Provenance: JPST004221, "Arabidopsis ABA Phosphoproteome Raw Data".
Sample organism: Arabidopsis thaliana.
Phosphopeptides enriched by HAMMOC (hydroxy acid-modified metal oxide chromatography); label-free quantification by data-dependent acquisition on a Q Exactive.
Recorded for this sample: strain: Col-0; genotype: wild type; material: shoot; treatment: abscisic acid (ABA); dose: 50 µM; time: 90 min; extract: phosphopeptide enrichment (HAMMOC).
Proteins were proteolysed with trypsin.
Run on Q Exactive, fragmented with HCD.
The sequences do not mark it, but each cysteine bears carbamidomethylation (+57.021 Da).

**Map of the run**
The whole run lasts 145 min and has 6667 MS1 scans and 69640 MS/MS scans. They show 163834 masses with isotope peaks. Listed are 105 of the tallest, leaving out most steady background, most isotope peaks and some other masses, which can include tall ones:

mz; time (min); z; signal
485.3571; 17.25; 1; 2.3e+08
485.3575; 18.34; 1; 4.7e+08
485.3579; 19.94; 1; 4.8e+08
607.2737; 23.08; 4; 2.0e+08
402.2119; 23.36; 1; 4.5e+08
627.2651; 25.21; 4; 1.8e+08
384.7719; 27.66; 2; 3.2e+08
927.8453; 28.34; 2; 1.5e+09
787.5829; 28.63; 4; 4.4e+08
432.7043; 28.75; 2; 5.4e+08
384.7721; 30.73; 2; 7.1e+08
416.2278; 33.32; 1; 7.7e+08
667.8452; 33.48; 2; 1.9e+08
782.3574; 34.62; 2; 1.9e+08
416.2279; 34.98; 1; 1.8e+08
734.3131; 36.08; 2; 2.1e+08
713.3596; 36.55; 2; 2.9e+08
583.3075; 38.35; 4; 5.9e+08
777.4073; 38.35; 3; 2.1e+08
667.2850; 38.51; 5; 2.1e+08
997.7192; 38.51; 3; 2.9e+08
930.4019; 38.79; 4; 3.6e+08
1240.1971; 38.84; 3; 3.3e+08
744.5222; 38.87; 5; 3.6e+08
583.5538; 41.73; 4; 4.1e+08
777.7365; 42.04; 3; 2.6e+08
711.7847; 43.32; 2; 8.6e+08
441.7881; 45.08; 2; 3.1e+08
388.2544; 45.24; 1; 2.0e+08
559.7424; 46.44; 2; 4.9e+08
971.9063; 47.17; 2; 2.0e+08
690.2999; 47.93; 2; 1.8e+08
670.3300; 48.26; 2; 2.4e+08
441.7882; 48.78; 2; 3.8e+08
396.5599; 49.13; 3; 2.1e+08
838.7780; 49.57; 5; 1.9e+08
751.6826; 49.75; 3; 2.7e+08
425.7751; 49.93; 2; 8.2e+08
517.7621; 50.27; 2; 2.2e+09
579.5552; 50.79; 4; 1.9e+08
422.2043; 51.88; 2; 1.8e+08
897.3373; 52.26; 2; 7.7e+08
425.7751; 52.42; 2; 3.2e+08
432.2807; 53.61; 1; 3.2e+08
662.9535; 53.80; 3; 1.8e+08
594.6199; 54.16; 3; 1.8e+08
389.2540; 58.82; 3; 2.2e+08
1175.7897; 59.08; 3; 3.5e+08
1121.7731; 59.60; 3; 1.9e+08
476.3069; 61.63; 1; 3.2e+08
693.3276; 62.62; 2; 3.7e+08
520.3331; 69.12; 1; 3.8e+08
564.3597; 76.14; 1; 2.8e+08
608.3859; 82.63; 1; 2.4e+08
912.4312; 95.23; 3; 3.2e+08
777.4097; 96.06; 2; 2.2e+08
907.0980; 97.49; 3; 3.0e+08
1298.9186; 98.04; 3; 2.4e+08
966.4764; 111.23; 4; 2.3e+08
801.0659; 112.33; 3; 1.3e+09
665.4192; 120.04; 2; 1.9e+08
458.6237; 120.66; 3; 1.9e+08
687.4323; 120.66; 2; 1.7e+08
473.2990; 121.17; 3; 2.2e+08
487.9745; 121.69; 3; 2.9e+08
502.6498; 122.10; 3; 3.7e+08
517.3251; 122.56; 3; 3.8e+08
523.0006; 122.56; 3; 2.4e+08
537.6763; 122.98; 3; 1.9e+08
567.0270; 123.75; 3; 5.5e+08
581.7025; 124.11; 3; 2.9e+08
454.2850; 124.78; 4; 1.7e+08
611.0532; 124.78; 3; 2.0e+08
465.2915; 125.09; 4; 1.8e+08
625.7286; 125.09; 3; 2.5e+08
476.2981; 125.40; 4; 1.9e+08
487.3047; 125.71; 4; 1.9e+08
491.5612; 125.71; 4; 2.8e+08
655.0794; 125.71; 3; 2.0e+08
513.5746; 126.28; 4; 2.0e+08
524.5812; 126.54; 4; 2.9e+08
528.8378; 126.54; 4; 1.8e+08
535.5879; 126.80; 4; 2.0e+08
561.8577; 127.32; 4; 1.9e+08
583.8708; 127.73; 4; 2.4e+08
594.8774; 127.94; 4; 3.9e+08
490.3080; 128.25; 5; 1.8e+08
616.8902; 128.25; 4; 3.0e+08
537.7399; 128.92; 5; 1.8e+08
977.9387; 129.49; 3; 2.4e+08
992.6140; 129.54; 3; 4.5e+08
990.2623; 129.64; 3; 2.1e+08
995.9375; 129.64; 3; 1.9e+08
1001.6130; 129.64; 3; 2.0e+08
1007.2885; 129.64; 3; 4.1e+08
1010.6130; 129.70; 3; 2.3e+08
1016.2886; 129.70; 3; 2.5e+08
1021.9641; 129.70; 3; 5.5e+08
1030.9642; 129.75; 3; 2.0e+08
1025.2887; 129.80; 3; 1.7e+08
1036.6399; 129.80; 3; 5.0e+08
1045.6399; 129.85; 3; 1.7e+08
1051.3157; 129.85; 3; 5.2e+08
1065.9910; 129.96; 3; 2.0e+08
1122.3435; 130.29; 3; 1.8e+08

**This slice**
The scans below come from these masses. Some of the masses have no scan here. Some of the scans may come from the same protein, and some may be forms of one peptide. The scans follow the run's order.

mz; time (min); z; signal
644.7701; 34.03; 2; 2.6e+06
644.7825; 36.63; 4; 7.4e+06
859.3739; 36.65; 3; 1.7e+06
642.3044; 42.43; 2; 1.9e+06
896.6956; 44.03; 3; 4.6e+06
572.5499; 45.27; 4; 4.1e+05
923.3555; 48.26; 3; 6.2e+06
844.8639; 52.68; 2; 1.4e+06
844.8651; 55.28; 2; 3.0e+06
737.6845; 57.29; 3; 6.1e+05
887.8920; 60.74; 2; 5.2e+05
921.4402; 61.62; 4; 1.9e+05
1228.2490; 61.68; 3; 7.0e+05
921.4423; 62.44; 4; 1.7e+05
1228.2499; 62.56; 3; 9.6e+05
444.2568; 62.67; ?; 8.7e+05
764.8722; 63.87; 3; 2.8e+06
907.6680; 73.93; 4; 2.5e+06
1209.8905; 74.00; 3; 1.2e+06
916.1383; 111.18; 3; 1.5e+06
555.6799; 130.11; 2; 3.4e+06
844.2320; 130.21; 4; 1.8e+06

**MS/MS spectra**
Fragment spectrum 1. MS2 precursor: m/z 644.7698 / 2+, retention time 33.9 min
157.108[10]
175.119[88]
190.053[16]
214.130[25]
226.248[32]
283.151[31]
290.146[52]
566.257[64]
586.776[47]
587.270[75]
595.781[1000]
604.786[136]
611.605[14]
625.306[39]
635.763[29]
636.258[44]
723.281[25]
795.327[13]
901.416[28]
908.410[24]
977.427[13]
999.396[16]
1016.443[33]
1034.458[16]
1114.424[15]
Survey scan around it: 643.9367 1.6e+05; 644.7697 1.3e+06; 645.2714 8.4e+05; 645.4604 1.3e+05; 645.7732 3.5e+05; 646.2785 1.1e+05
Assignments: 175.119 = y1, 290.146 = y2, 566.257 = y4, 795.327 = y6, 908.410 = y7, 214.130 = b2, 723.281 = b6, 999.396 = b8, 1114.424 = b9, 157.108 = y1-H2O, 977.427 = y8-H3PO4, 1034.458 = y9-H3PO4, 283.151 = b3-H3PO4, 625.306 = b6-H3PO4, 901.416 = b8-H3PO4, 1016.443 = b9-H3PO4, 595.781 = prec-H3PO4^2+, 635.763 = prec-H2O^2+, 636.258 = prec-NH3^2+
Likeliest peptide: RGS(+79.97)LNDFEDR (0.99)

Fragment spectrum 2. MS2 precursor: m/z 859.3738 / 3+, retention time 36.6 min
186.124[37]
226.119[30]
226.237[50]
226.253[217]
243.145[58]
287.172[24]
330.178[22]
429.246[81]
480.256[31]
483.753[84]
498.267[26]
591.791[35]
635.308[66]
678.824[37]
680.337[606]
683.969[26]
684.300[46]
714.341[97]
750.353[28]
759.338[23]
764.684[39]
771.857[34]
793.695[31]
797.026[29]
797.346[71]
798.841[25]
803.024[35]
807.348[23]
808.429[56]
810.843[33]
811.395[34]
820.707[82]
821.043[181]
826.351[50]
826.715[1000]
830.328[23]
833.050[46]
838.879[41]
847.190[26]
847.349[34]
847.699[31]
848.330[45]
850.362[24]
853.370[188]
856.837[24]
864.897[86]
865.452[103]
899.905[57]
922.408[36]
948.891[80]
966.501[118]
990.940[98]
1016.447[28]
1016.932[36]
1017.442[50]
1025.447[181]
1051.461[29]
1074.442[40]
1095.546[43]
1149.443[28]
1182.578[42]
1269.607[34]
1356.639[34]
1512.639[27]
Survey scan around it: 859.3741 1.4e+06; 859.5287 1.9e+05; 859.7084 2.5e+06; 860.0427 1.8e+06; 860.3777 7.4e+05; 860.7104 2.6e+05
Assignments: 680.337 = y6, 808.429 = y7, 865.452 = y8, 966.501 = y9, 483.753 = y9^2+, 1095.546 = y10, 1182.578 = y11, 591.791 = y11^2+, 1269.607 = y12, 635.308 = y12^2+, 1356.639 = y13, 678.824 = y13^2+, 714.341 = y14^2+, 771.857 = y15^2+, 864.897 = y16^2+, 922.408 = y17^2+, 990.940 = y18^2+, 1074.442 = y19^2+, 797.346 = y21^3+, 826.351 = y22^3+, 429.246 = b4, 848.330 = b7, 1149.443 = b9, 948.891 = b17^2+, 1025.447 = y19-H3PO4^2+, 498.267 = b5-H3PO4, 750.353 = b7-H3PO4, 1051.461 = b9-H3PO4, 1512.639 = b14-H3PO4, 807.348 = b15-H3PO4^2+, 899.905 = b17-H3PO4^2+, 826.715 = prec-H3PO4^3+, 853.370 = prec-H2O^3+, 186.124 = internal-GK, 243.145 = internal-NK, 287.172 = internal-TGK, 330.178 = internal-SNK
Likeliest peptide: VSNKS(+79.97)HDWDASSSETGKPSFSSR (0.98)

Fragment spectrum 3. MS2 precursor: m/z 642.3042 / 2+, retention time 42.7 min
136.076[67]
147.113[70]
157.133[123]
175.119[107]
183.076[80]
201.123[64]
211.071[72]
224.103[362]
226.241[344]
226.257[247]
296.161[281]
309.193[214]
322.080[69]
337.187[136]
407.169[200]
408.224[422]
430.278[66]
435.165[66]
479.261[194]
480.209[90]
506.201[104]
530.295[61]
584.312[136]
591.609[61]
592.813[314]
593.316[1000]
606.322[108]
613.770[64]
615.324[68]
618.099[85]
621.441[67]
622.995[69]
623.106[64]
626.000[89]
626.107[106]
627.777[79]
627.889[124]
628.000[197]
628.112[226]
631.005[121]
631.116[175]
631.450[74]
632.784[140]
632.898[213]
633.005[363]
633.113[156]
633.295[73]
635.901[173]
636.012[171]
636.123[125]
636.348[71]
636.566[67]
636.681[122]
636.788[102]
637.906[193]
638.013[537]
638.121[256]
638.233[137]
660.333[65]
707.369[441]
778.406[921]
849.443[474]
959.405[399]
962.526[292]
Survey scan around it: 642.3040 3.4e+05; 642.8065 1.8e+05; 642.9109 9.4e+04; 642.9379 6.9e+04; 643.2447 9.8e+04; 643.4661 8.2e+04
Assignments: 175.119 = y1, 606.322 = y6, 707.369 = y7, 778.406 = y8, 849.443 = y9, 962.526 = y10, 530.295 = y11^2+, 322.080 = b3, 435.165 = b4, 506.201 = b5, 224.103 = b3-H3PO4, 337.187 = b4-H3PO4, 408.224 = b5-H3PO4, 479.261 = b6-H3PO4, 407.169 = a4, 593.316 = prec-H3PO4^2+, 633.295 = prec-H2O^2+
Likeliest peptide: S(+79.97)GPLAATTSAATR (0.99)

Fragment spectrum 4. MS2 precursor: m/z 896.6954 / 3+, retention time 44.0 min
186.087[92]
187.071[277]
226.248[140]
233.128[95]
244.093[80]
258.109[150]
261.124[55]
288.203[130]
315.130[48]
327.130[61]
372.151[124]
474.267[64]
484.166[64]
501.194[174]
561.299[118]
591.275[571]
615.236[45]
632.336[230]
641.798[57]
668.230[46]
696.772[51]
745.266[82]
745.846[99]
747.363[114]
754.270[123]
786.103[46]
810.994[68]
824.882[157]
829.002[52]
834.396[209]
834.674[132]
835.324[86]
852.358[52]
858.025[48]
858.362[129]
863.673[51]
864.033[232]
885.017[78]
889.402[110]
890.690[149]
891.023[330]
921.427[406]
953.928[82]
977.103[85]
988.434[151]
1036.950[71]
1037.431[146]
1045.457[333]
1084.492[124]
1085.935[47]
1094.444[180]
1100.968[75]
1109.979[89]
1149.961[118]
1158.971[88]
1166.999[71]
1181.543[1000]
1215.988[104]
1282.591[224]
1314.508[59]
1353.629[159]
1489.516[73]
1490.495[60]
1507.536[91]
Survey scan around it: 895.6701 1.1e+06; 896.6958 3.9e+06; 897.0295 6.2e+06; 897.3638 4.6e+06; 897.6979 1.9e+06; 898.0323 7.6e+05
Assignments: 288.203 = y2, 474.267 = y4, 561.299 = y5, 632.336 = y6, 747.363 = y7, 834.396 = y8, 921.427 = y9, 1084.492 = y10, 1181.543 = y11, 591.275 = y11^2+, 1282.591 = y12, 641.798 = y12^2+, 1353.629 = y13, 745.846 = y14^2+, 824.882 = y16^2+, 889.402 = y17^2+, 953.928 = y18^2+, 1037.431 = y19^2+, 1094.444 = y20^2+, 1158.971 = y21^2+, 1215.988 = y22^2+, 810.994 = y22^3+, 834.674 = y23^3+, 187.071 = b2, 258.109 = b3, 372.151 = b4, 501.194 = b5, 615.236 = b6, 668.230 = b12^2+, 1507.536 = b14, 754.270 = b14^2+, 988.434 = y19-H3PO4^2+, 1045.457 = y20-H3PO4^2+, 1085.935 = y20-NH3^2+, 1109.979 = y21-H3PO4^2+, 1149.961 = y21-H2O^2+, 1166.999 = y22-H3PO4^2+, 484.166 = b5-NH3, 1489.516 = b14-H2O, 1490.495 = b14-NH3, 745.266 = b14-H2O^2+, 864.033 = prec-H3PO4^3+, 890.690 = prec-H2O^3+, 891.023 = prec-NH3^3+, 186.087 = internal-AN, 233.128 = internal-PY-CO, 244.093 = internal-NE, 261.124 = internal-PY, 315.130 = internal-ANE
Likeliest peptide: ADANENS(+79.97)EESAHATPYSSDASGEIR (0.99)

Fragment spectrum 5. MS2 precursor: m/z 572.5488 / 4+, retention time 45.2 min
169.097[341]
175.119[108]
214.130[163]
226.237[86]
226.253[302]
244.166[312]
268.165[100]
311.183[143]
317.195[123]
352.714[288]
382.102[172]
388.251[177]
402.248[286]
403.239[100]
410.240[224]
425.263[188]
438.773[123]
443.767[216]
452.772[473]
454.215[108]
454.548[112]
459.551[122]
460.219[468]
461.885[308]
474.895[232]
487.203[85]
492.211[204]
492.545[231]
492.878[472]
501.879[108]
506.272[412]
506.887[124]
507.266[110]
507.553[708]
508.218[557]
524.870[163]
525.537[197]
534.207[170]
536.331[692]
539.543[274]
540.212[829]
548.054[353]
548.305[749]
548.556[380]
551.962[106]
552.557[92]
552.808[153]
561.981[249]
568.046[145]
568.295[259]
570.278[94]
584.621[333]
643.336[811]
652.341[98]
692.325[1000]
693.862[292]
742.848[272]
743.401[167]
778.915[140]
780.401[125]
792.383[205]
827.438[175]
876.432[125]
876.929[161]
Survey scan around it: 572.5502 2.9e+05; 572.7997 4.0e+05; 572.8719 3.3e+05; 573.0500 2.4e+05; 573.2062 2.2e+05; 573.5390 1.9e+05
Assignments: 175.119 = y1, 506.272 = y4, 692.325 = y12^2+, 461.885 = y12^3+, 742.848 = y13^2+, 792.383 = y14^2+, 876.432 = y16^2+, 584.621 = y16^3+, 214.130 = b2, 311.183 = b3, 536.331 = b5, 317.195 = b6^2+, 352.714 = b7^2+, 402.248 = b8^2+, 452.772 = b9^2+, 643.336 = y12-H3PO4^2+, 693.862 = y13-H3PO4^2+, 743.401 = y14-H3PO4^2+, 778.915 = y15-H3PO4^2+, 827.438 = y16-H3PO4^2+, 443.767 = b9-H2O^2+, 548.054 = prec-H3PO4^4+, 568.046 = prec-H2O^4+, 568.295 = prec-NH3^4+, 169.097 = internal-PA, 268.165 = internal-PAV, 548.305 = prec-H3PO4^4+ isotope, 548.556 = prec-H3PO4^4+ 2nd isotope, 876.929 = y16^2+ isotope
Likeliest peptide: RGPPKPAVTPSSSRPVS(+79.97)PFSR (0.75) / RGPPKPAVTPSS(+79.97)SRPVSPFSR (0.05) / RGPPKPAVTPSSS(+79.97)RPVSPFSR (0.05)

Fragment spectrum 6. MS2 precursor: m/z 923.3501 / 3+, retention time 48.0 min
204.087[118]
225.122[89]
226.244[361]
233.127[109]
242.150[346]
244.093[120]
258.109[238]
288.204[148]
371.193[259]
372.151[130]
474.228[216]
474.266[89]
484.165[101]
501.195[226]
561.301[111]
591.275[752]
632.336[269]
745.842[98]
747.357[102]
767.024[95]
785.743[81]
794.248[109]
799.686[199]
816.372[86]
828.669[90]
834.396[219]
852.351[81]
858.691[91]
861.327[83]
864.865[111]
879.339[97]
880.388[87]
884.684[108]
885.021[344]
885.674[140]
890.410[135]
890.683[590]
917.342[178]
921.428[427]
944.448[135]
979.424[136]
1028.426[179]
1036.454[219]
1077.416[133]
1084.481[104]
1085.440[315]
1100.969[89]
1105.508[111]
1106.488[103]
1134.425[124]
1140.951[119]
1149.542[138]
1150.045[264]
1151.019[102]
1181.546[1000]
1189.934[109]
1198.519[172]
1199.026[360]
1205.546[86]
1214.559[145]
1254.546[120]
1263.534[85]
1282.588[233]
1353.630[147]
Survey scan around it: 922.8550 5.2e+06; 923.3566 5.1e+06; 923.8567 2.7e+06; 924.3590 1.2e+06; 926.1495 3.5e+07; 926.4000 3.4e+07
Against scan 4, this peptide measures about 79.96 Da heavier. The peaks in common include scan 4's y8, y9, y10, y11, y11^2+, y12, y13 and y14^2+. Moved by the same mass, divided by the ion's charge: scan 4's b14^2+ to 794.248, y16^2+ to 864.865, y19^2+ to 1077.416, y20^2+ to 1134.425, y23^3+ to 861.327.
Assignments: 288.204 = y2, 474.266 = y4, 561.301 = y5, 632.336 = y6, 747.357 = y7, 834.396 = y8, 921.428 = y9, 1084.481 = y10, 1181.546 = y11, 591.275 = y11^2+, 1282.588 = y12, 1353.630 = y13, 745.842 = y14^2+, 864.865 = y16^2+, 1077.416 = y19^2+, 1134.425 = y20^2+, 861.327 = y23^3+, 258.109 = b3, 372.151 = b4, 501.195 = b5, 794.248 = b14^2+, 880.388 = y17-H3PO4^2+, 1028.426 = y19-H3PO4^2+, 1085.440 = y20-H3PO4^2+, 1189.934 = y21-H2O^2+, 484.165 = b5-NH3, 785.743 = b14-NH3^2+, 890.683 = prec-H3PO4^3+, 917.342 = prec-H2O^3+, 244.093 = internal-NE
Likeliest peptide: ADANENS(+79.97)EES(+79.97)AHATPYSSDASGEIR (0.99)

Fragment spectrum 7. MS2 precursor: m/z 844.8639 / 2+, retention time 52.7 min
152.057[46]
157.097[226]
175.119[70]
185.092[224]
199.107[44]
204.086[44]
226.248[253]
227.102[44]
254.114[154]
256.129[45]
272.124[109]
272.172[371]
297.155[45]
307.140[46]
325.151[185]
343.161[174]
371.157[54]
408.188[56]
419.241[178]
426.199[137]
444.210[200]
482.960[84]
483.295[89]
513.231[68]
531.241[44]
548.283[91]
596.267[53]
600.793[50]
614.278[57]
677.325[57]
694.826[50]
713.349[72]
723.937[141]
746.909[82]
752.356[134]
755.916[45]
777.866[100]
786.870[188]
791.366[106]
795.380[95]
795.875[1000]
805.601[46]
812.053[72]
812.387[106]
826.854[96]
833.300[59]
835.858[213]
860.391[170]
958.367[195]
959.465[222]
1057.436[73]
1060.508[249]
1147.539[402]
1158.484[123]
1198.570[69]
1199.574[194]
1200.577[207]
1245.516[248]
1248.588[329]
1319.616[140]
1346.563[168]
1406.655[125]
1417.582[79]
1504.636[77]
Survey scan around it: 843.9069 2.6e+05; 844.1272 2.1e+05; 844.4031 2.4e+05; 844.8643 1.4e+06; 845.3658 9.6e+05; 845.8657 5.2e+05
Assignments: 175.119 = y1, 272.172 = y2, 419.241 = y3, 548.283 = y4, 677.325 = y5, 791.366 = y6, 958.367 = y7, 1057.436 = y8, 1158.484 = y9, 1245.516 = y10, 1346.563 = y11, 1504.636 = y13, 185.092 = b2, 272.124 = b3, 343.161 = b4, 444.210 = b5, 531.241 = b6, 860.391 = y7-H3PO4, 959.465 = y8-H3PO4, 1060.508 = y9-H3PO4, 1147.539 = y10-H3PO4, 1248.588 = y11-H3PO4, 1319.616 = y12-H3PO4, 1406.655 = y13-H3PO4, 752.356 = y14-H3PO4^2+, 254.114 = b3-H2O, 325.151 = b4-H2O, 426.199 = b5-H2O, 513.231 = b6-H2O, 614.278 = b7-H2O, 713.349 = b8-H2O, 157.097 = a2, 795.875 = prec-H3PO4^2+, 835.858 = prec-H2O^2+, 256.129 = internal-PSA
Likeliest peptide: SPSATSTVS(+79.97)NEEFPR (0.99)

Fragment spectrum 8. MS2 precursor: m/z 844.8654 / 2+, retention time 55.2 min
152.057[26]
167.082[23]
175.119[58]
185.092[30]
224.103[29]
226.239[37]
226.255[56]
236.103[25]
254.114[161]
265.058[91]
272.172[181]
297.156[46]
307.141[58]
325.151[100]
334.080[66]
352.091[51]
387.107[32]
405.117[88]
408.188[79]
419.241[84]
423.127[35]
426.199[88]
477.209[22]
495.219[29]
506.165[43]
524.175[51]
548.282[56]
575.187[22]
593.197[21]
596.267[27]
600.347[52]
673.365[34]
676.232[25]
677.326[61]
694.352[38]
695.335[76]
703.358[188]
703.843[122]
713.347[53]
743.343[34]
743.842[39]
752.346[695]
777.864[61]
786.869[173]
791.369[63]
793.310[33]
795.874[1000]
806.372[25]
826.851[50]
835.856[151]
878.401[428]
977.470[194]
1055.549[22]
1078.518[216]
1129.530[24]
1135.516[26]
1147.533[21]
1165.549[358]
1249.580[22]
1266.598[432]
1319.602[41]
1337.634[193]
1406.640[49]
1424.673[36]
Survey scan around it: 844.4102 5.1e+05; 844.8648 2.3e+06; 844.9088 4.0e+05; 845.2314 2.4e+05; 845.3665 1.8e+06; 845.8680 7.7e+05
The same precursor as scan 7, but 3 min later. A modification may sit on another residue here, which would move the fragments between the two sites. The peaks in common include that scan's y1, y2, y3, y4, y5 and y6.
Assignments: 175.119 = y1, 272.172 = y2, 419.241 = y3, 548.282 = y4, 677.326 = y5, 791.369 = y6, 878.401 = y7, 977.470 = y8, 1078.518 = y9, 1165.549 = y10, 1266.598 = y11, 1337.634 = y12, 1424.673 = y13, 265.058 = b2, 352.091 = b3, 423.127 = b4, 524.175 = b5, 1147.533 = y10-H2O, 1249.580 = y11-NH3, 167.082 = b2-H3PO4, 254.114 = b3-H3PO4, 334.080 = b3-H2O, 325.151 = b4-H3PO4, 405.117 = b4-H2O, 426.199 = b5-H3PO4, 506.165 = b5-H2O, 593.197 = b6-H2O, 713.347 = b8-H3PO4, 793.310 = b8-H2O, 795.874 = prec-H3PO4^2+, 835.856 = prec-H2O^2+, 185.092 = internal-PS
Likeliest peptide: S(+79.97)PSATSTVSNEEFPR (0.90) / SPS(+79.97)ATSTVSNEEFPR (0.05)

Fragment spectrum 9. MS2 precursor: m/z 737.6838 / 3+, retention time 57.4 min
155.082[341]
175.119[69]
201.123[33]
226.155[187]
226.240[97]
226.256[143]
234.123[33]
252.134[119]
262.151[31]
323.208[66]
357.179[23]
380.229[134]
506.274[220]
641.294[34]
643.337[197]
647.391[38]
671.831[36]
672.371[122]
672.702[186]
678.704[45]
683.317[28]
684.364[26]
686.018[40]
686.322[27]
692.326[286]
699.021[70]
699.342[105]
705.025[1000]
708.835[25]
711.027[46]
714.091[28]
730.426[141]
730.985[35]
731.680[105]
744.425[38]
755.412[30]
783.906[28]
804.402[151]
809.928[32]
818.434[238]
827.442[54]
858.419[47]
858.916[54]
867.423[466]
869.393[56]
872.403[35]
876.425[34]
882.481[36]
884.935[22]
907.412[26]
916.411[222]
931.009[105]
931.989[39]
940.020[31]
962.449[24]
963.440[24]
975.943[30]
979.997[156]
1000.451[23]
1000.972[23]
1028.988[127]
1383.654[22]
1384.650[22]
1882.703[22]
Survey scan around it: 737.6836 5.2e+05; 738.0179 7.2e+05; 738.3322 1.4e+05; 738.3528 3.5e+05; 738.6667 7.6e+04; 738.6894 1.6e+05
Assignments: 175.119 = y1, 262.151 = y2, 506.274 = y4, 869.393 = y7, 1383.654 = y12, 692.326 = y12^2+, 916.411 = y16^2+, 1028.988 = y18^2+, 686.322 = y18^3+, 155.082 = b2, 252.134 = b3, 380.229 = b4, 647.391 = b7, 671.831 = b13^2+, 643.337 = y12-H3PO4^2+, 683.317 = y12-H2O^2+, 867.423 = y16-H3PO4^2+, 907.412 = y16-H2O^2+, 979.997 = y18-H3PO4^2+, 234.123 = b3-H2O, 730.426 = b8-H3PO4, 804.402 = b16-H3PO4^2+, 705.025 = prec-H3PO4^3+, 731.680 = prec-H2O^3+, 226.155 = internal-PK, 323.208 = internal-PPK, 1384.650 = y12 isotope
Likeliest peptide: GPPKPAVT(+79.97)PSSSRPVS(+79.97)PFSR (0.90)

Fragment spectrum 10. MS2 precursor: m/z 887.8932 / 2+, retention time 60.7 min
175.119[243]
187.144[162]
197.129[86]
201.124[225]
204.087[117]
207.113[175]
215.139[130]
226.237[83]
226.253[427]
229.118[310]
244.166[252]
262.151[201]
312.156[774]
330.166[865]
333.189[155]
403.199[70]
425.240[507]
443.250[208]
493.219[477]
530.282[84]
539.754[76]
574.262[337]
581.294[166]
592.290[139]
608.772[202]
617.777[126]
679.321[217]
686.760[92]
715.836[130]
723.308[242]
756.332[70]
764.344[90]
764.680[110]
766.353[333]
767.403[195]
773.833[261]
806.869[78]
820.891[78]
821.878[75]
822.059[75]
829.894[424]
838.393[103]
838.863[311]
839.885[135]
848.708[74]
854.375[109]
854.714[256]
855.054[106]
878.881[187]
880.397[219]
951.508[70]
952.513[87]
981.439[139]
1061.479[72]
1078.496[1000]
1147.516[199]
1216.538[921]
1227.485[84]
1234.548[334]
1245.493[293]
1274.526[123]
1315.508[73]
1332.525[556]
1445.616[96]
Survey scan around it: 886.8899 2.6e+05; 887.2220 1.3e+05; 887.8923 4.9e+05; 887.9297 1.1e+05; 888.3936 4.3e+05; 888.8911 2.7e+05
Assignments: 175.119 = y1, 262.151 = y2, 333.189 = y3, 493.219 = y4, 592.290 = y5, 679.321 = y6, 766.353 = y7, 880.397 = y8, 981.439 = y9, 1078.496 = y10, 539.754 = y10^2+, 1245.493 = y11, 1332.525 = y12, 1445.616 = y13, 723.308 = y13^2+, 773.833 = y14^2+, 229.118 = b2, 330.166 = b3, 443.250 = b4, 530.282 = b5, 1147.516 = y11-H3PO4, 1227.485 = y11-H2O, 574.262 = y11-H3PO4^2+, 1234.548 = y12-H3PO4, 1315.508 = y12-NH3, 617.777 = y12-H3PO4^2+, 312.156 = b3-H2O, 425.240 = b4-H2O, 201.124 = a2, 878.881 = prec-H2O^2+, 187.144 = internal-LT-CO, 197.129 = internal-LT-H2O, 215.139 = internal-LT
Likeliest peptide: DLTLSS(+79.97)PTNSSVCASR (0.99)

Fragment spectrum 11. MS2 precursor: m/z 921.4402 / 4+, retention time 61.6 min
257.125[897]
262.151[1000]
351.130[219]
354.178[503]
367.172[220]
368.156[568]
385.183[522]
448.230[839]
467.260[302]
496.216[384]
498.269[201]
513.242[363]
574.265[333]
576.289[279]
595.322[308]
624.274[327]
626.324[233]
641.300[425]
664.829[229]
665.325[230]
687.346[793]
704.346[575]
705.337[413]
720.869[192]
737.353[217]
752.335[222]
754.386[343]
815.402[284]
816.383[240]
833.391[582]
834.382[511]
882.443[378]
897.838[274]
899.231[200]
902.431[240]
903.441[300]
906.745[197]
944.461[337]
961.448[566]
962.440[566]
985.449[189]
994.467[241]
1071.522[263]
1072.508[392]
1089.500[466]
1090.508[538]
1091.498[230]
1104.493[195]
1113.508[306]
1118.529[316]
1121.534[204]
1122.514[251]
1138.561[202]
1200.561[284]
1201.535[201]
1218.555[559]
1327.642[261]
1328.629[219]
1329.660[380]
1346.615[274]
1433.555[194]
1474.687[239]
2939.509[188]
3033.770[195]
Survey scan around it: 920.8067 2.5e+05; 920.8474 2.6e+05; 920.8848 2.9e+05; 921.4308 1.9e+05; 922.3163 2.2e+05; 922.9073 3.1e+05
Assignments: 262.151 = y2, 448.230 = y3, 576.289 = y4, 704.346 = y5, 833.391 = y6, 961.448 = y7, 1089.500 = y8, 737.353 = y11^2+, 574.265 = b5, 687.346 = b6, 815.402 = b7, 1071.522 = b9, 1327.642 = b11, 354.178 = internal-PQQ, 385.183 = internal-QQQ, 467.260 = internal-PQQI, 498.269 = internal-QQIQ, 513.242 = internal-QQQQ, 595.322 = internal-PQQIQ, 1090.508 = y8 isotope
Likeliest peptide: GYPQQIQQQQQLQQQQQQQQQQQEQQWSR via the M+1 peak (0.90)

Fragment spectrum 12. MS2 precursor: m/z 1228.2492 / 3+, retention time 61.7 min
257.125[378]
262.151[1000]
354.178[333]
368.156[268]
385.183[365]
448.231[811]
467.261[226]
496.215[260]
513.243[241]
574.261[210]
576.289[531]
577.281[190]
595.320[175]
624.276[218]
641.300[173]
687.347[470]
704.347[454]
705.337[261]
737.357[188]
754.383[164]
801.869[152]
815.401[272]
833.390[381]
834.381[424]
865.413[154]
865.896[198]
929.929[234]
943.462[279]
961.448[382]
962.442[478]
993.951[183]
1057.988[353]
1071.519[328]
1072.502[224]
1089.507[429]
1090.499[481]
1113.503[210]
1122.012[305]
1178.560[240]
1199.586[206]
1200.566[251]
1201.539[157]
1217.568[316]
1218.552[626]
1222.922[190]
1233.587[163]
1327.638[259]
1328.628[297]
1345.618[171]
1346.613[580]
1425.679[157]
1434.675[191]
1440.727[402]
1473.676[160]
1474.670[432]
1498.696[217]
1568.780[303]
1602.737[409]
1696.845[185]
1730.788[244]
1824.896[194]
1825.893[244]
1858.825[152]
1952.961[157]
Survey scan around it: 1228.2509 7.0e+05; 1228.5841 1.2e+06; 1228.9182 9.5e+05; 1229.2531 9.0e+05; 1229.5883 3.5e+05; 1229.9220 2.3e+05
Assignments: 262.151 = y2, 448.231 = y3, 576.289 = y4, 704.347 = y5, 833.390 = y6, 961.448 = y7, 1089.507 = y8, 1217.568 = y9, 1345.618 = y10, 1473.676 = y11, 574.261 = b5, 687.347 = b6, 815.401 = b7, 943.462 = b8, 1071.519 = b9, 1199.586 = b10, 1327.638 = b11, 1440.727 = b12, 1568.780 = b13, 1696.845 = b14, 1824.896 = b15, 1952.961 = b16, 1233.587 = y19-NH3^2+, 1425.679 = y22-NH3^2+, 257.125 = internal-QQ, 354.178 = internal-PQQ, 385.183 = internal-QQQ, 467.261 = internal-PQQI, 513.243 = internal-QQQQ, 595.320 = internal-PQQIQ, 1346.613 = y10 isotope, 1474.670 = y11 isotope, 1825.893 = b15 isotope
Likeliest peptide: GYPQQIQQQQQLQQQQQQQQQQQEQQWSR via the M+1 peak (0.90)

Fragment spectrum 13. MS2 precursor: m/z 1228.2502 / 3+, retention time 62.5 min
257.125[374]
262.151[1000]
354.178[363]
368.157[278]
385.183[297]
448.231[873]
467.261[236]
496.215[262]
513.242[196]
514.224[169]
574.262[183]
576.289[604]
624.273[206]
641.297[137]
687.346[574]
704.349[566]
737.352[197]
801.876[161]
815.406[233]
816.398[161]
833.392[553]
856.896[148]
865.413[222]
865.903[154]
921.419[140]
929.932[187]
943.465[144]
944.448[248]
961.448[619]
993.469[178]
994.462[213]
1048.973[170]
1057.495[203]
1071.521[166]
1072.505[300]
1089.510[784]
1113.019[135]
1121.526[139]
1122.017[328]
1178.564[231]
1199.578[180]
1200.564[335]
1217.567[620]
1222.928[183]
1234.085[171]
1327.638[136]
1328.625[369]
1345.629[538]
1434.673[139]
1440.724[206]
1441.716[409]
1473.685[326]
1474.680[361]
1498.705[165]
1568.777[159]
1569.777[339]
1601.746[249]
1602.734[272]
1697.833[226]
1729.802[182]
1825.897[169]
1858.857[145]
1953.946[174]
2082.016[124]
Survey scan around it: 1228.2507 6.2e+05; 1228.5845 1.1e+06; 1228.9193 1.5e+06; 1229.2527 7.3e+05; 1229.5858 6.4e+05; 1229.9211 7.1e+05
Assignments: 262.151 = y2, 448.231 = y3, 576.289 = y4, 704.349 = y5, 833.392 = y6, 961.448 = y7, 1089.510 = y8, 1217.567 = y9, 1345.629 = y10, 1473.685 = y11, 737.352 = y11^2+, 1601.746 = y12, 1729.802 = y13, 865.413 = y13^2+, 993.469 = y15^2+, 1057.495 = y16^2+, 1121.526 = y17^2+, 574.262 = b5, 687.346 = b6, 815.406 = b7, 943.465 = b8, 1071.521 = b9, 1199.578 = b10, 1327.638 = b11, 1440.724 = b12, 1568.777 = b13, 856.896 = y13-NH3^2+, 1048.973 = y16-NH3^2+, 1113.019 = y17-NH3^2+, 257.125 = internal-QQ, 354.178 = internal-PQQ, 385.183 = internal-QQQ, 467.261 = internal-PQQI, 513.242 = internal-QQQQ, 514.224 = internal-QQQE, 1441.716 = b12 isotope, 1474.680 = y11 isotope, 1569.777 = b13 isotope
Likeliest peptide: GYPQQIQQQQQLQQQQQQQQQQQEQQWSR via the M+1 peak (0.90)

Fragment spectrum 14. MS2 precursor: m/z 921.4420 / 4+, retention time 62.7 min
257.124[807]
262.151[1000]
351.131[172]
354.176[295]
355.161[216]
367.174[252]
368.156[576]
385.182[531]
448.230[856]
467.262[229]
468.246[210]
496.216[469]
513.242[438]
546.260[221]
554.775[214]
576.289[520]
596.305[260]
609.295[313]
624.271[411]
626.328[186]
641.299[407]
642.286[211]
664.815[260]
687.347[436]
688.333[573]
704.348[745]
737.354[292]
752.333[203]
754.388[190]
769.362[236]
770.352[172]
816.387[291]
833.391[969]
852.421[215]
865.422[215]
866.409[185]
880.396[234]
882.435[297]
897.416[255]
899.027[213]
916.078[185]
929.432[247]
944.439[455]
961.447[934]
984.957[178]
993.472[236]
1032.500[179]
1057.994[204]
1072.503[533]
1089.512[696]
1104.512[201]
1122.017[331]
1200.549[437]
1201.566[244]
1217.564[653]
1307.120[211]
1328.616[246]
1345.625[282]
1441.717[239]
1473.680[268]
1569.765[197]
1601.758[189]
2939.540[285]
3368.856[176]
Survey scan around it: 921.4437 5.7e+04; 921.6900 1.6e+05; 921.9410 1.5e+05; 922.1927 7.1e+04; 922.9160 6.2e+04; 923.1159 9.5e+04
Assignments: 262.151 = y2, 448.230 = y3, 576.289 = y4, 704.348 = y5, 833.391 = y6, 961.447 = y7, 1089.512 = y8, 1217.564 = y9, 609.295 = y9^2+, 1345.625 = y10, 1473.680 = y11, 737.354 = y11^2+, 1601.758 = y12, 929.432 = y14^2+, 993.472 = y15^2+, 687.347 = b6, 1200.549 = y9-NH3, 984.957 = y15-NH3^2+, 257.124 = internal-QQ, 354.176 = internal-PQQ, 385.182 = internal-QQQ, 467.262 = internal-PQQI, 513.242 = internal-QQQQ
Likeliest peptide: GYPQQIQQQQQLQQQQQQQQQQQEQQWSR via the M+1 peak (0.90)

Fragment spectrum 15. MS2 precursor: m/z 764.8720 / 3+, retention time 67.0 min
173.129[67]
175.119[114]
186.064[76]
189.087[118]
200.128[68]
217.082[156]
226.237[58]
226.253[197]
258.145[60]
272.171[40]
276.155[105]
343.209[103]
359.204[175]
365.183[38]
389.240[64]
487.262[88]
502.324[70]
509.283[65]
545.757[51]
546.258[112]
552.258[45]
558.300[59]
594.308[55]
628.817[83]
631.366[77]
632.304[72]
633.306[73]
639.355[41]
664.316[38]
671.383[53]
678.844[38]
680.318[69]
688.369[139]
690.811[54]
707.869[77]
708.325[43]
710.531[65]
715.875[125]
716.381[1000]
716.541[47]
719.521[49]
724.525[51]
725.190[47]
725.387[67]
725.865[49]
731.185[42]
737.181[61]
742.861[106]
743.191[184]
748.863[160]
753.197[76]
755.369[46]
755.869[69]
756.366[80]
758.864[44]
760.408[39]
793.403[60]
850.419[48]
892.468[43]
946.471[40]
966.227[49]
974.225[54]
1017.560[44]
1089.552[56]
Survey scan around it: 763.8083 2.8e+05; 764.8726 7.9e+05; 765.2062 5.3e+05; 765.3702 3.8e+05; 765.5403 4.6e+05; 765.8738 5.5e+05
Assignments: nothing assigned
Likeliest peptide: none found

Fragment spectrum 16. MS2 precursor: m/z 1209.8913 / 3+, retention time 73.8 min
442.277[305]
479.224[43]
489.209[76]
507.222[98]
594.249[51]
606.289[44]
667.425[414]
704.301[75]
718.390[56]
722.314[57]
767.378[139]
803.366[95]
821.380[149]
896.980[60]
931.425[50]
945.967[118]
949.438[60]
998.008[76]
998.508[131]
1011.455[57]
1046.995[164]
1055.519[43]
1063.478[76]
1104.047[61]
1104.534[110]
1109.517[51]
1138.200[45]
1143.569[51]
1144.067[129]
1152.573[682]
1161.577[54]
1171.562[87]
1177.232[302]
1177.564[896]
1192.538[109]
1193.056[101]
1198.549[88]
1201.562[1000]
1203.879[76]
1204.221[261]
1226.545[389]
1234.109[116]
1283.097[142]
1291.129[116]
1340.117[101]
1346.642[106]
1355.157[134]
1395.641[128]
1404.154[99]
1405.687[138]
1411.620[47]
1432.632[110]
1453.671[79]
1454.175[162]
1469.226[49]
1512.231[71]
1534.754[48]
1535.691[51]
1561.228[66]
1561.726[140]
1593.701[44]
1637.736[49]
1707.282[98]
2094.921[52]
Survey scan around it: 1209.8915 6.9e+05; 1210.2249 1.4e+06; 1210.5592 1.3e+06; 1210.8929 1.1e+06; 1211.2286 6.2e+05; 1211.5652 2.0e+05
Assignments: 442.277 = y4, 667.425 = y6, 767.378 = y14^2+, 945.967 = y17^2+, 1046.995 = y19^2+, 1201.562 = y22^2+, 1283.097 = y23^2+, 1340.117 = y24^2+, 1404.154 = y25^2+, 1453.671 = y26^2+, 1561.228 = y28^2+, 1138.200 = y31^3+, 507.222 = b5, 594.249 = b6, 722.314 = b7, 821.380 = b8, 949.438 = b9, 1063.478 = b10, 1226.545 = b11, 1535.691 = b14, 2094.921 = b19, 1593.701 = b29^2+, 718.390 = y14-H3PO4^2+, 896.980 = y17-H3PO4^2+, 998.008 = y19-H3PO4^2+, 1055.519 = y20-H3PO4^2+, 1104.047 = y21-H3PO4^2+, 1152.573 = y22-H3PO4^2+, 1193.056 = y22-NH3^2+, 1234.109 = y23-H3PO4^2+, 1291.129 = y24-H3PO4^2+, 1355.157 = y25-H3PO4^2+, 1395.641 = y25-NH3^2+, 1512.231 = y28-H3PO4^2+, 489.209 = b5-H2O, 704.301 = b7-H2O, 803.366 = b8-H2O, 931.425 = b9-H2O, 479.224 = a5, 1198.549 = a11, 1177.232 = prec-H3PO4^3+, 1203.879 = prec-H2O^3+, 1204.221 = prec-NH3^3+, 998.508 = y19-H3PO4^2+ isotope, 1177.564 = prec-H3PO4^3+ isotope, 1454.175 = y26^2+ isotope, 1561.726 = y28^2+ isotope
Likeliest peptide: SQSGFSQVQNYPPDSDNSRPPGFETAS(+79.97)PKPGIR (0.80) / SQSGFSQVQNYPPDSDNSRPPGFET(+79.97)ASPKPGIR (0.05)

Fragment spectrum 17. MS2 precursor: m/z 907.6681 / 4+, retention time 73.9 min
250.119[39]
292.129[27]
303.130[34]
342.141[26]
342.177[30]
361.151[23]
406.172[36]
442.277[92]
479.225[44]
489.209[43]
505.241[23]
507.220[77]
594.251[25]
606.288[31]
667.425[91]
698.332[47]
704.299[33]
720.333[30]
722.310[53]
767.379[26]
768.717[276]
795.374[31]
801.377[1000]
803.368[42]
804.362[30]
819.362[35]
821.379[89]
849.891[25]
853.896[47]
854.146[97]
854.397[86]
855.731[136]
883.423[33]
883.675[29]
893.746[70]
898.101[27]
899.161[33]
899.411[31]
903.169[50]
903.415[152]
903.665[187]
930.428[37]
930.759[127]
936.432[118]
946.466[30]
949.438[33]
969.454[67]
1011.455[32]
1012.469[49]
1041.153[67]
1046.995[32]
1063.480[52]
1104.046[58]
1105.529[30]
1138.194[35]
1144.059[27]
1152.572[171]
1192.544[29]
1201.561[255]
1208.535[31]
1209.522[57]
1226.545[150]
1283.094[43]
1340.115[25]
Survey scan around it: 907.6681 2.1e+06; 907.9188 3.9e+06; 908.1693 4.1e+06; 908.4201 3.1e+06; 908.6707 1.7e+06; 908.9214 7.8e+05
Assignments: 442.277 = y4, 667.425 = y6, 767.379 = y14^2+, 1046.995 = y19^2+, 698.332 = y19^3+, 1201.561 = y22^2+, 801.377 = y22^3+, 1283.094 = y23^2+, 855.731 = y23^3+, 1340.115 = y24^2+, 893.746 = y24^3+, 936.432 = y25^3+, 969.454 = y26^3+, 1041.153 = y28^3+, 1138.194 = y31^3+, 853.896 = y31^4+, 303.130 = b3, 507.220 = b5, 594.251 = b6, 722.310 = b7, 821.379 = b8, 949.438 = b9, 1063.480 = b10, 1226.545 = b11, 1104.046 = y21-H3PO4^2+, 1152.572 = y22-H3PO4^2+, 342.141 = b4-H2O, 489.209 = b5-H2O, 704.299 = b7-H2O, 803.368 = b8-H2O, 1208.535 = b11-H2O, 1209.522 = b11-NH3, 479.225 = a5, 903.169 = prec-H2O^4+, 903.415 = prec-NH3^4+, 292.129 = internal-SGF, 342.177 = internal-VQN, 406.172 = internal-QNY, 505.241 = internal-VQNY, 854.146 = y31^4+ isotope, 854.397 = y31^4+ 2nd isotope, 903.665 = prec-NH3^4+ isotope
Likeliest peptide: SQSGFSQVQNYPPDSDNSRPPGFETAS(+79.97)PKPGIR (0.80) / SQSGFSQVQNYPPDSDNSRPPGFET(+79.97)ASPKPGIR (0.05)

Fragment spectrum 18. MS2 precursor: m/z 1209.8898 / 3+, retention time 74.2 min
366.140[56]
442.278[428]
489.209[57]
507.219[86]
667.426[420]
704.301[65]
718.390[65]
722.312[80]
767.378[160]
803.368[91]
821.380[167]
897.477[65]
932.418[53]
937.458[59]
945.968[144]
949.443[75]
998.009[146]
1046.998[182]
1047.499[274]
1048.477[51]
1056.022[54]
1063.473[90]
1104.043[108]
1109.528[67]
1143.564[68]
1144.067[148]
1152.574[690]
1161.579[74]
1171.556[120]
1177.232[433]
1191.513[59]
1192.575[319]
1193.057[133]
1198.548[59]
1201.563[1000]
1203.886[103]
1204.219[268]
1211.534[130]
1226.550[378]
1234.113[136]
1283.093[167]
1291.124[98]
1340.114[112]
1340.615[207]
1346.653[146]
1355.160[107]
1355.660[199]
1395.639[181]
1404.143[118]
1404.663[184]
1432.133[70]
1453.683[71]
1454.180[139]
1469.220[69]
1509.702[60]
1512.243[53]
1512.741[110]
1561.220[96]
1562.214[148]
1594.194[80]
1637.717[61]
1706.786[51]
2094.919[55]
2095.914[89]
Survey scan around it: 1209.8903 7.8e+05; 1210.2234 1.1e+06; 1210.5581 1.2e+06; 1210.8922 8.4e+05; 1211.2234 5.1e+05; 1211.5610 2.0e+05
Assignments: 442.278 = y4, 667.426 = y6, 767.378 = y14^2+, 945.968 = y17^2+, 1046.998 = y19^2+, 1201.563 = y22^2+, 1283.093 = y23^2+, 1340.114 = y24^2+, 1404.143 = y25^2+, 1453.683 = y26^2+, 1561.220 = y28^2+, 1706.786 = y31^2+, 507.219 = b5, 722.312 = b7, 821.380 = b8, 949.443 = b9, 1063.473 = b10, 1226.550 = b11, 2094.919 = b19, 718.390 = y14-H3PO4^2+, 937.458 = y17-NH3^2+, 998.009 = y19-H3PO4^2+, 1104.043 = y21-H3PO4^2+, 1152.574 = y22-H3PO4^2+, 1193.057 = y22-NH3^2+, 1234.113 = y23-H3PO4^2+, 1291.124 = y24-H3PO4^2+, 1355.160 = y25-H3PO4^2+, 1395.639 = y25-NH3^2+, 1512.243 = y28-H3PO4^2+, 489.209 = b5-H2O, 704.301 = b7-H2O, 803.368 = b8-H2O, 932.418 = b9-NH3, 1432.133 = b27-H3PO4^2+, 1198.548 = a11, 1177.232 = prec-H3PO4^3+, 1203.886 = prec-H2O^3+, 1204.219 = prec-NH3^3+, 1047.499 = y19^2+ isotope, 1340.615 = y24^2+ isotope, 1355.660 = y25-H3PO4^2+ isotope, 1454.180 = y26^2+ isotope, 1512.741 = y28-H3PO4^2+ isotope, 2095.914 = b19 isotope
Likeliest peptide: SQSGFSQVQNYPPDSDNSRPPGFETAS(+79.97)PKPGIR (0.85) / SQSGFSQVQNYPPDSDNSRPPGFET(+79.97)ASPKPGIR (0.05)

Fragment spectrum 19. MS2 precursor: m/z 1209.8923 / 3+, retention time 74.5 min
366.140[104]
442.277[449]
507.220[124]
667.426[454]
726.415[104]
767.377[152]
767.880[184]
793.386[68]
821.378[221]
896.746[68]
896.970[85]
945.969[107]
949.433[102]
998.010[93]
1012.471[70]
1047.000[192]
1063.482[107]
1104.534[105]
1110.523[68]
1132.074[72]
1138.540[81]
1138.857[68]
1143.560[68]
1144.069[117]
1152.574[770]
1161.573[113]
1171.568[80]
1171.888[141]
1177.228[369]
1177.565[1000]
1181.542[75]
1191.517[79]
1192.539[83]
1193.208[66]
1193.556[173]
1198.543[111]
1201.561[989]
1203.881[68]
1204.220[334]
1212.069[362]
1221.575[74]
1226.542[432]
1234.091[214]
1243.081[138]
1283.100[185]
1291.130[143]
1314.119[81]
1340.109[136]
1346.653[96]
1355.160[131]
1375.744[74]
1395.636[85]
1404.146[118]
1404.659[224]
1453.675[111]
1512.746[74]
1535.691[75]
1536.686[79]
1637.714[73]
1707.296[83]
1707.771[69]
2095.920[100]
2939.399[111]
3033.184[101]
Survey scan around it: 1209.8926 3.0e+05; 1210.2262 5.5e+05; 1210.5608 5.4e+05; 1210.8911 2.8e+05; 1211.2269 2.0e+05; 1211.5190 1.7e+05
Same precursor as scan 18 and at about the same time. The peaks in common include scan 18's y14^2+, y17^2+, y19^2+, y22^2+, y23^2+, y24^2+, y25^2+ and y26^2+.
Assignments: 442.277 = y4, 667.426 = y6, 767.377 = y14^2+, 945.969 = y17^2+, 1047.000 = y19^2+, 1201.561 = y22^2+, 1283.100 = y23^2+, 1340.109 = y24^2+, 1404.146 = y25^2+, 1453.675 = y26^2+, 507.220 = b5, 821.378 = b8, 949.433 = b9, 1063.482 = b10, 1226.542 = b11, 1535.691 = b14, 896.970 = y17-H3PO4^2+, 998.010 = y19-H3PO4^2+, 1152.574 = y22-H3PO4^2+, 1234.091 = y23-H3PO4^2+, 1291.130 = y24-H3PO4^2+, 1355.160 = y25-H3PO4^2+, 1395.636 = y25-NH3^2+, 793.386 = a8, 1198.543 = a11, 1177.228 = prec-H3PO4^3+, 1203.881 = prec-H2O^3+, 1204.220 = prec-NH3^3+, 767.880 = y14^2+ isotope, 1177.565 = prec-H3PO4^3+ isotope, 1404.659 = y25^2+ isotope, 1536.686 = b14 isotope
Likeliest peptide: SQSGFSQVQNYPPDSDNSRPPGFETAS(+79.97)PKPGIR (0.80) / SQSGFSQVQNYPPDSDNSRPPGFET(+79.97)ASPKPGIR (0.05)

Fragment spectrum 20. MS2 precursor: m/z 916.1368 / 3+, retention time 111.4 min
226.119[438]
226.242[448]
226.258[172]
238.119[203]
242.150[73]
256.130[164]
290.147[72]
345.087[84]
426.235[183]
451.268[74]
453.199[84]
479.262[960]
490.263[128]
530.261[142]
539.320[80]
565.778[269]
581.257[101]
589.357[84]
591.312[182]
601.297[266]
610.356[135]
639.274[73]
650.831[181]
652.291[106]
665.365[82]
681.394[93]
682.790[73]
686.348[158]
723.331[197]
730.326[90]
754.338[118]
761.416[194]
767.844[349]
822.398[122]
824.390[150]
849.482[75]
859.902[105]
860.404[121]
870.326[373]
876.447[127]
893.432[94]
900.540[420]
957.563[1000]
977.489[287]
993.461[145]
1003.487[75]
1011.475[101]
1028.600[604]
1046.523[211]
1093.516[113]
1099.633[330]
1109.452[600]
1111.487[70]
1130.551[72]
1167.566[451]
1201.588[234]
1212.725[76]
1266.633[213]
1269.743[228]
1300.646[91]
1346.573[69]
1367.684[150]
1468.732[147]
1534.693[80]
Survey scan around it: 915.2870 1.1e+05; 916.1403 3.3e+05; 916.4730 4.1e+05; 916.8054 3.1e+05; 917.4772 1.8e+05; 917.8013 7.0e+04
Assignments: 589.357 = y5, 900.540 = y8, 957.563 = y9, 1028.600 = y10, 1099.633 = y11, 1212.725 = y12, 1269.743 = y13, 870.326 = b9, 1109.452 = b12, 1534.693 = b17, 1011.475 = b12-H3PO4, 1346.573 = b15-H2O, 226.119 = internal-AGP, 238.119 = internal-PAS-H2O, 242.150 = internal-GLA, 256.130 = internal-PAS, 426.235 = internal-PASLG, 539.320 = internal-PASLGL
Likeliest peptide: VAGS(+79.97)STSAEPAAPASLGLAAGPTILETVK (0.25) / VAGSS(+79.97)TSAEPAAPASLGLAAGPTILETVK (0.25) / VAGSSTS(+79.97)AEPAAPASLGLAAGPTILETVK (0.25) / VAGSST(+79.97)SAEPAAPASLGLAAGPTILETVK (0.10)

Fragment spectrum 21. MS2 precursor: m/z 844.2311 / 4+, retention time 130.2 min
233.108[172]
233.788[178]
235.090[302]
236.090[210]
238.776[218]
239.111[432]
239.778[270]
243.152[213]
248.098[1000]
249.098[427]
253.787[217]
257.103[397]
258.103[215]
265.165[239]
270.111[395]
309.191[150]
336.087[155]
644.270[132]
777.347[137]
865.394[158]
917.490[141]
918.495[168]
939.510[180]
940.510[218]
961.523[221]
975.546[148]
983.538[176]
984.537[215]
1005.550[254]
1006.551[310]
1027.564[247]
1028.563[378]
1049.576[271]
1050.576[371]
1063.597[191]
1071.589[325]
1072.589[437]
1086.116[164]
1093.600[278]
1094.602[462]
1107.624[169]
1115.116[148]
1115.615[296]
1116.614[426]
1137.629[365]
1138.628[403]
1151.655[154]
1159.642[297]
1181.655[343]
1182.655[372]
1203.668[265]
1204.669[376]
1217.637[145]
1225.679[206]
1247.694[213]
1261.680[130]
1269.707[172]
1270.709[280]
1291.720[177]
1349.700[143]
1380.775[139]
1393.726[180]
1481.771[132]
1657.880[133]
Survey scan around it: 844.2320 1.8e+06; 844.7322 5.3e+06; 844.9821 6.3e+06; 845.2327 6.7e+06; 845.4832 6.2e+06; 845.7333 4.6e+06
Assignments: nothing assigned
Likeliest peptide: no peptide assigned

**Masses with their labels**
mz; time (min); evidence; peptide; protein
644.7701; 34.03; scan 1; RGS(+79.97)LNDFEDR; PUB4
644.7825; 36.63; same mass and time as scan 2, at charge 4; VSNKS(+79.97)HDWDASSSETGKPSFSSR; PUB4
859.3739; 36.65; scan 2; VSNKS(+79.97)HDWDASSSETGKPSFSSR; PUB4
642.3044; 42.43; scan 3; S(+79.97)GPLAATTSAATR; PUB4
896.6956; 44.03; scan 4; ADANENS(+79.97)EESAHATPYSSDASGEIR; PUB4
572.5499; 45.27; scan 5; RGPPKPAVTPSSSRPVS(+79.97)PFSR (site uncertain); hypothetical protein (A0A7G2FD05)
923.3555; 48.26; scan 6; ADANENS(+79.97)EES(+79.97)AHATPYSSDASGEIR; PUB4
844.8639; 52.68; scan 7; SPSATSTVS(+79.97)NEEFPR; PUB4
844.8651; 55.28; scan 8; S(+79.97)PSATSTVSNEEFPR (site uncertain); PUB4
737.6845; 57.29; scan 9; GPPKPAVT(+79.97)PSSSRPVS(+79.97)PFSR; hypothetical protein (A0A7G2FD05)
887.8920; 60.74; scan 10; DLTLSS(+79.97)PTNSSVCASR; hypothetical protein (A0A7G2FD05)
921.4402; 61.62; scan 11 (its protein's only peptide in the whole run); GYPQQIQQQQQLQQQQQQQQQQQEQQWSR via the M+1 peak; RH6 (rests on one peptide)
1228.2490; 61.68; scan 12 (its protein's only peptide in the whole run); GYPQQIQQQQQLQQQQQQQQQQQEQQWSR via the M+1 peak; RH6 (rests on one peptide)
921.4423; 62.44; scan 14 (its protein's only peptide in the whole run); GYPQQIQQQQQLQQQQQQQQQQQEQQWSR via the M+1 peak; RH6 (rests on one peptide)
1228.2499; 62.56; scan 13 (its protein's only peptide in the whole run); GYPQQIQQQQQLQQQQQQQQQQQEQQWSR via the M+1 peak; RH6 (rests on one peptide)
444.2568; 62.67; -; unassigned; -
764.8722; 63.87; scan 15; unassigned; -
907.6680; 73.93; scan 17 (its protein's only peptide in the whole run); SQSGFSQVQNYPPDSDNSRPPGFETAS(+79.97)PKPGIR (site uncertain); HAKAI (rests on one peptide)
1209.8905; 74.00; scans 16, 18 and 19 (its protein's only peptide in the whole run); SQSGFSQVQNYPPDSDNSRPPGFETAS(+79.97)PKPGIR (site uncertain); HAKAI (rests on one peptide)
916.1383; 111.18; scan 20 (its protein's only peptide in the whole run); VAGS(+79.97)STSAEPAAPASLGLAAGPTILETVK (site uncertain); GRXS17 (rests on one peptide)
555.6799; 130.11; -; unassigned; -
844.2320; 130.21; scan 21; unassigned; -

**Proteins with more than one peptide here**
- Scans 1, 2, 3, 4, 6, 7 and 8: 5 peptides of U-box domain-containing protein 4 (PUB4, O22193). These scans cover residues 338-360, 394-403 and 441-493 of its 826 residues.
- Scans 5, 9 and 10: 3 peptides of hypothetical protein (AT9943_LOCUS21061, A0A7G2FD05). These scans cover residues 147-162 and 774-794 of its 1494 residues.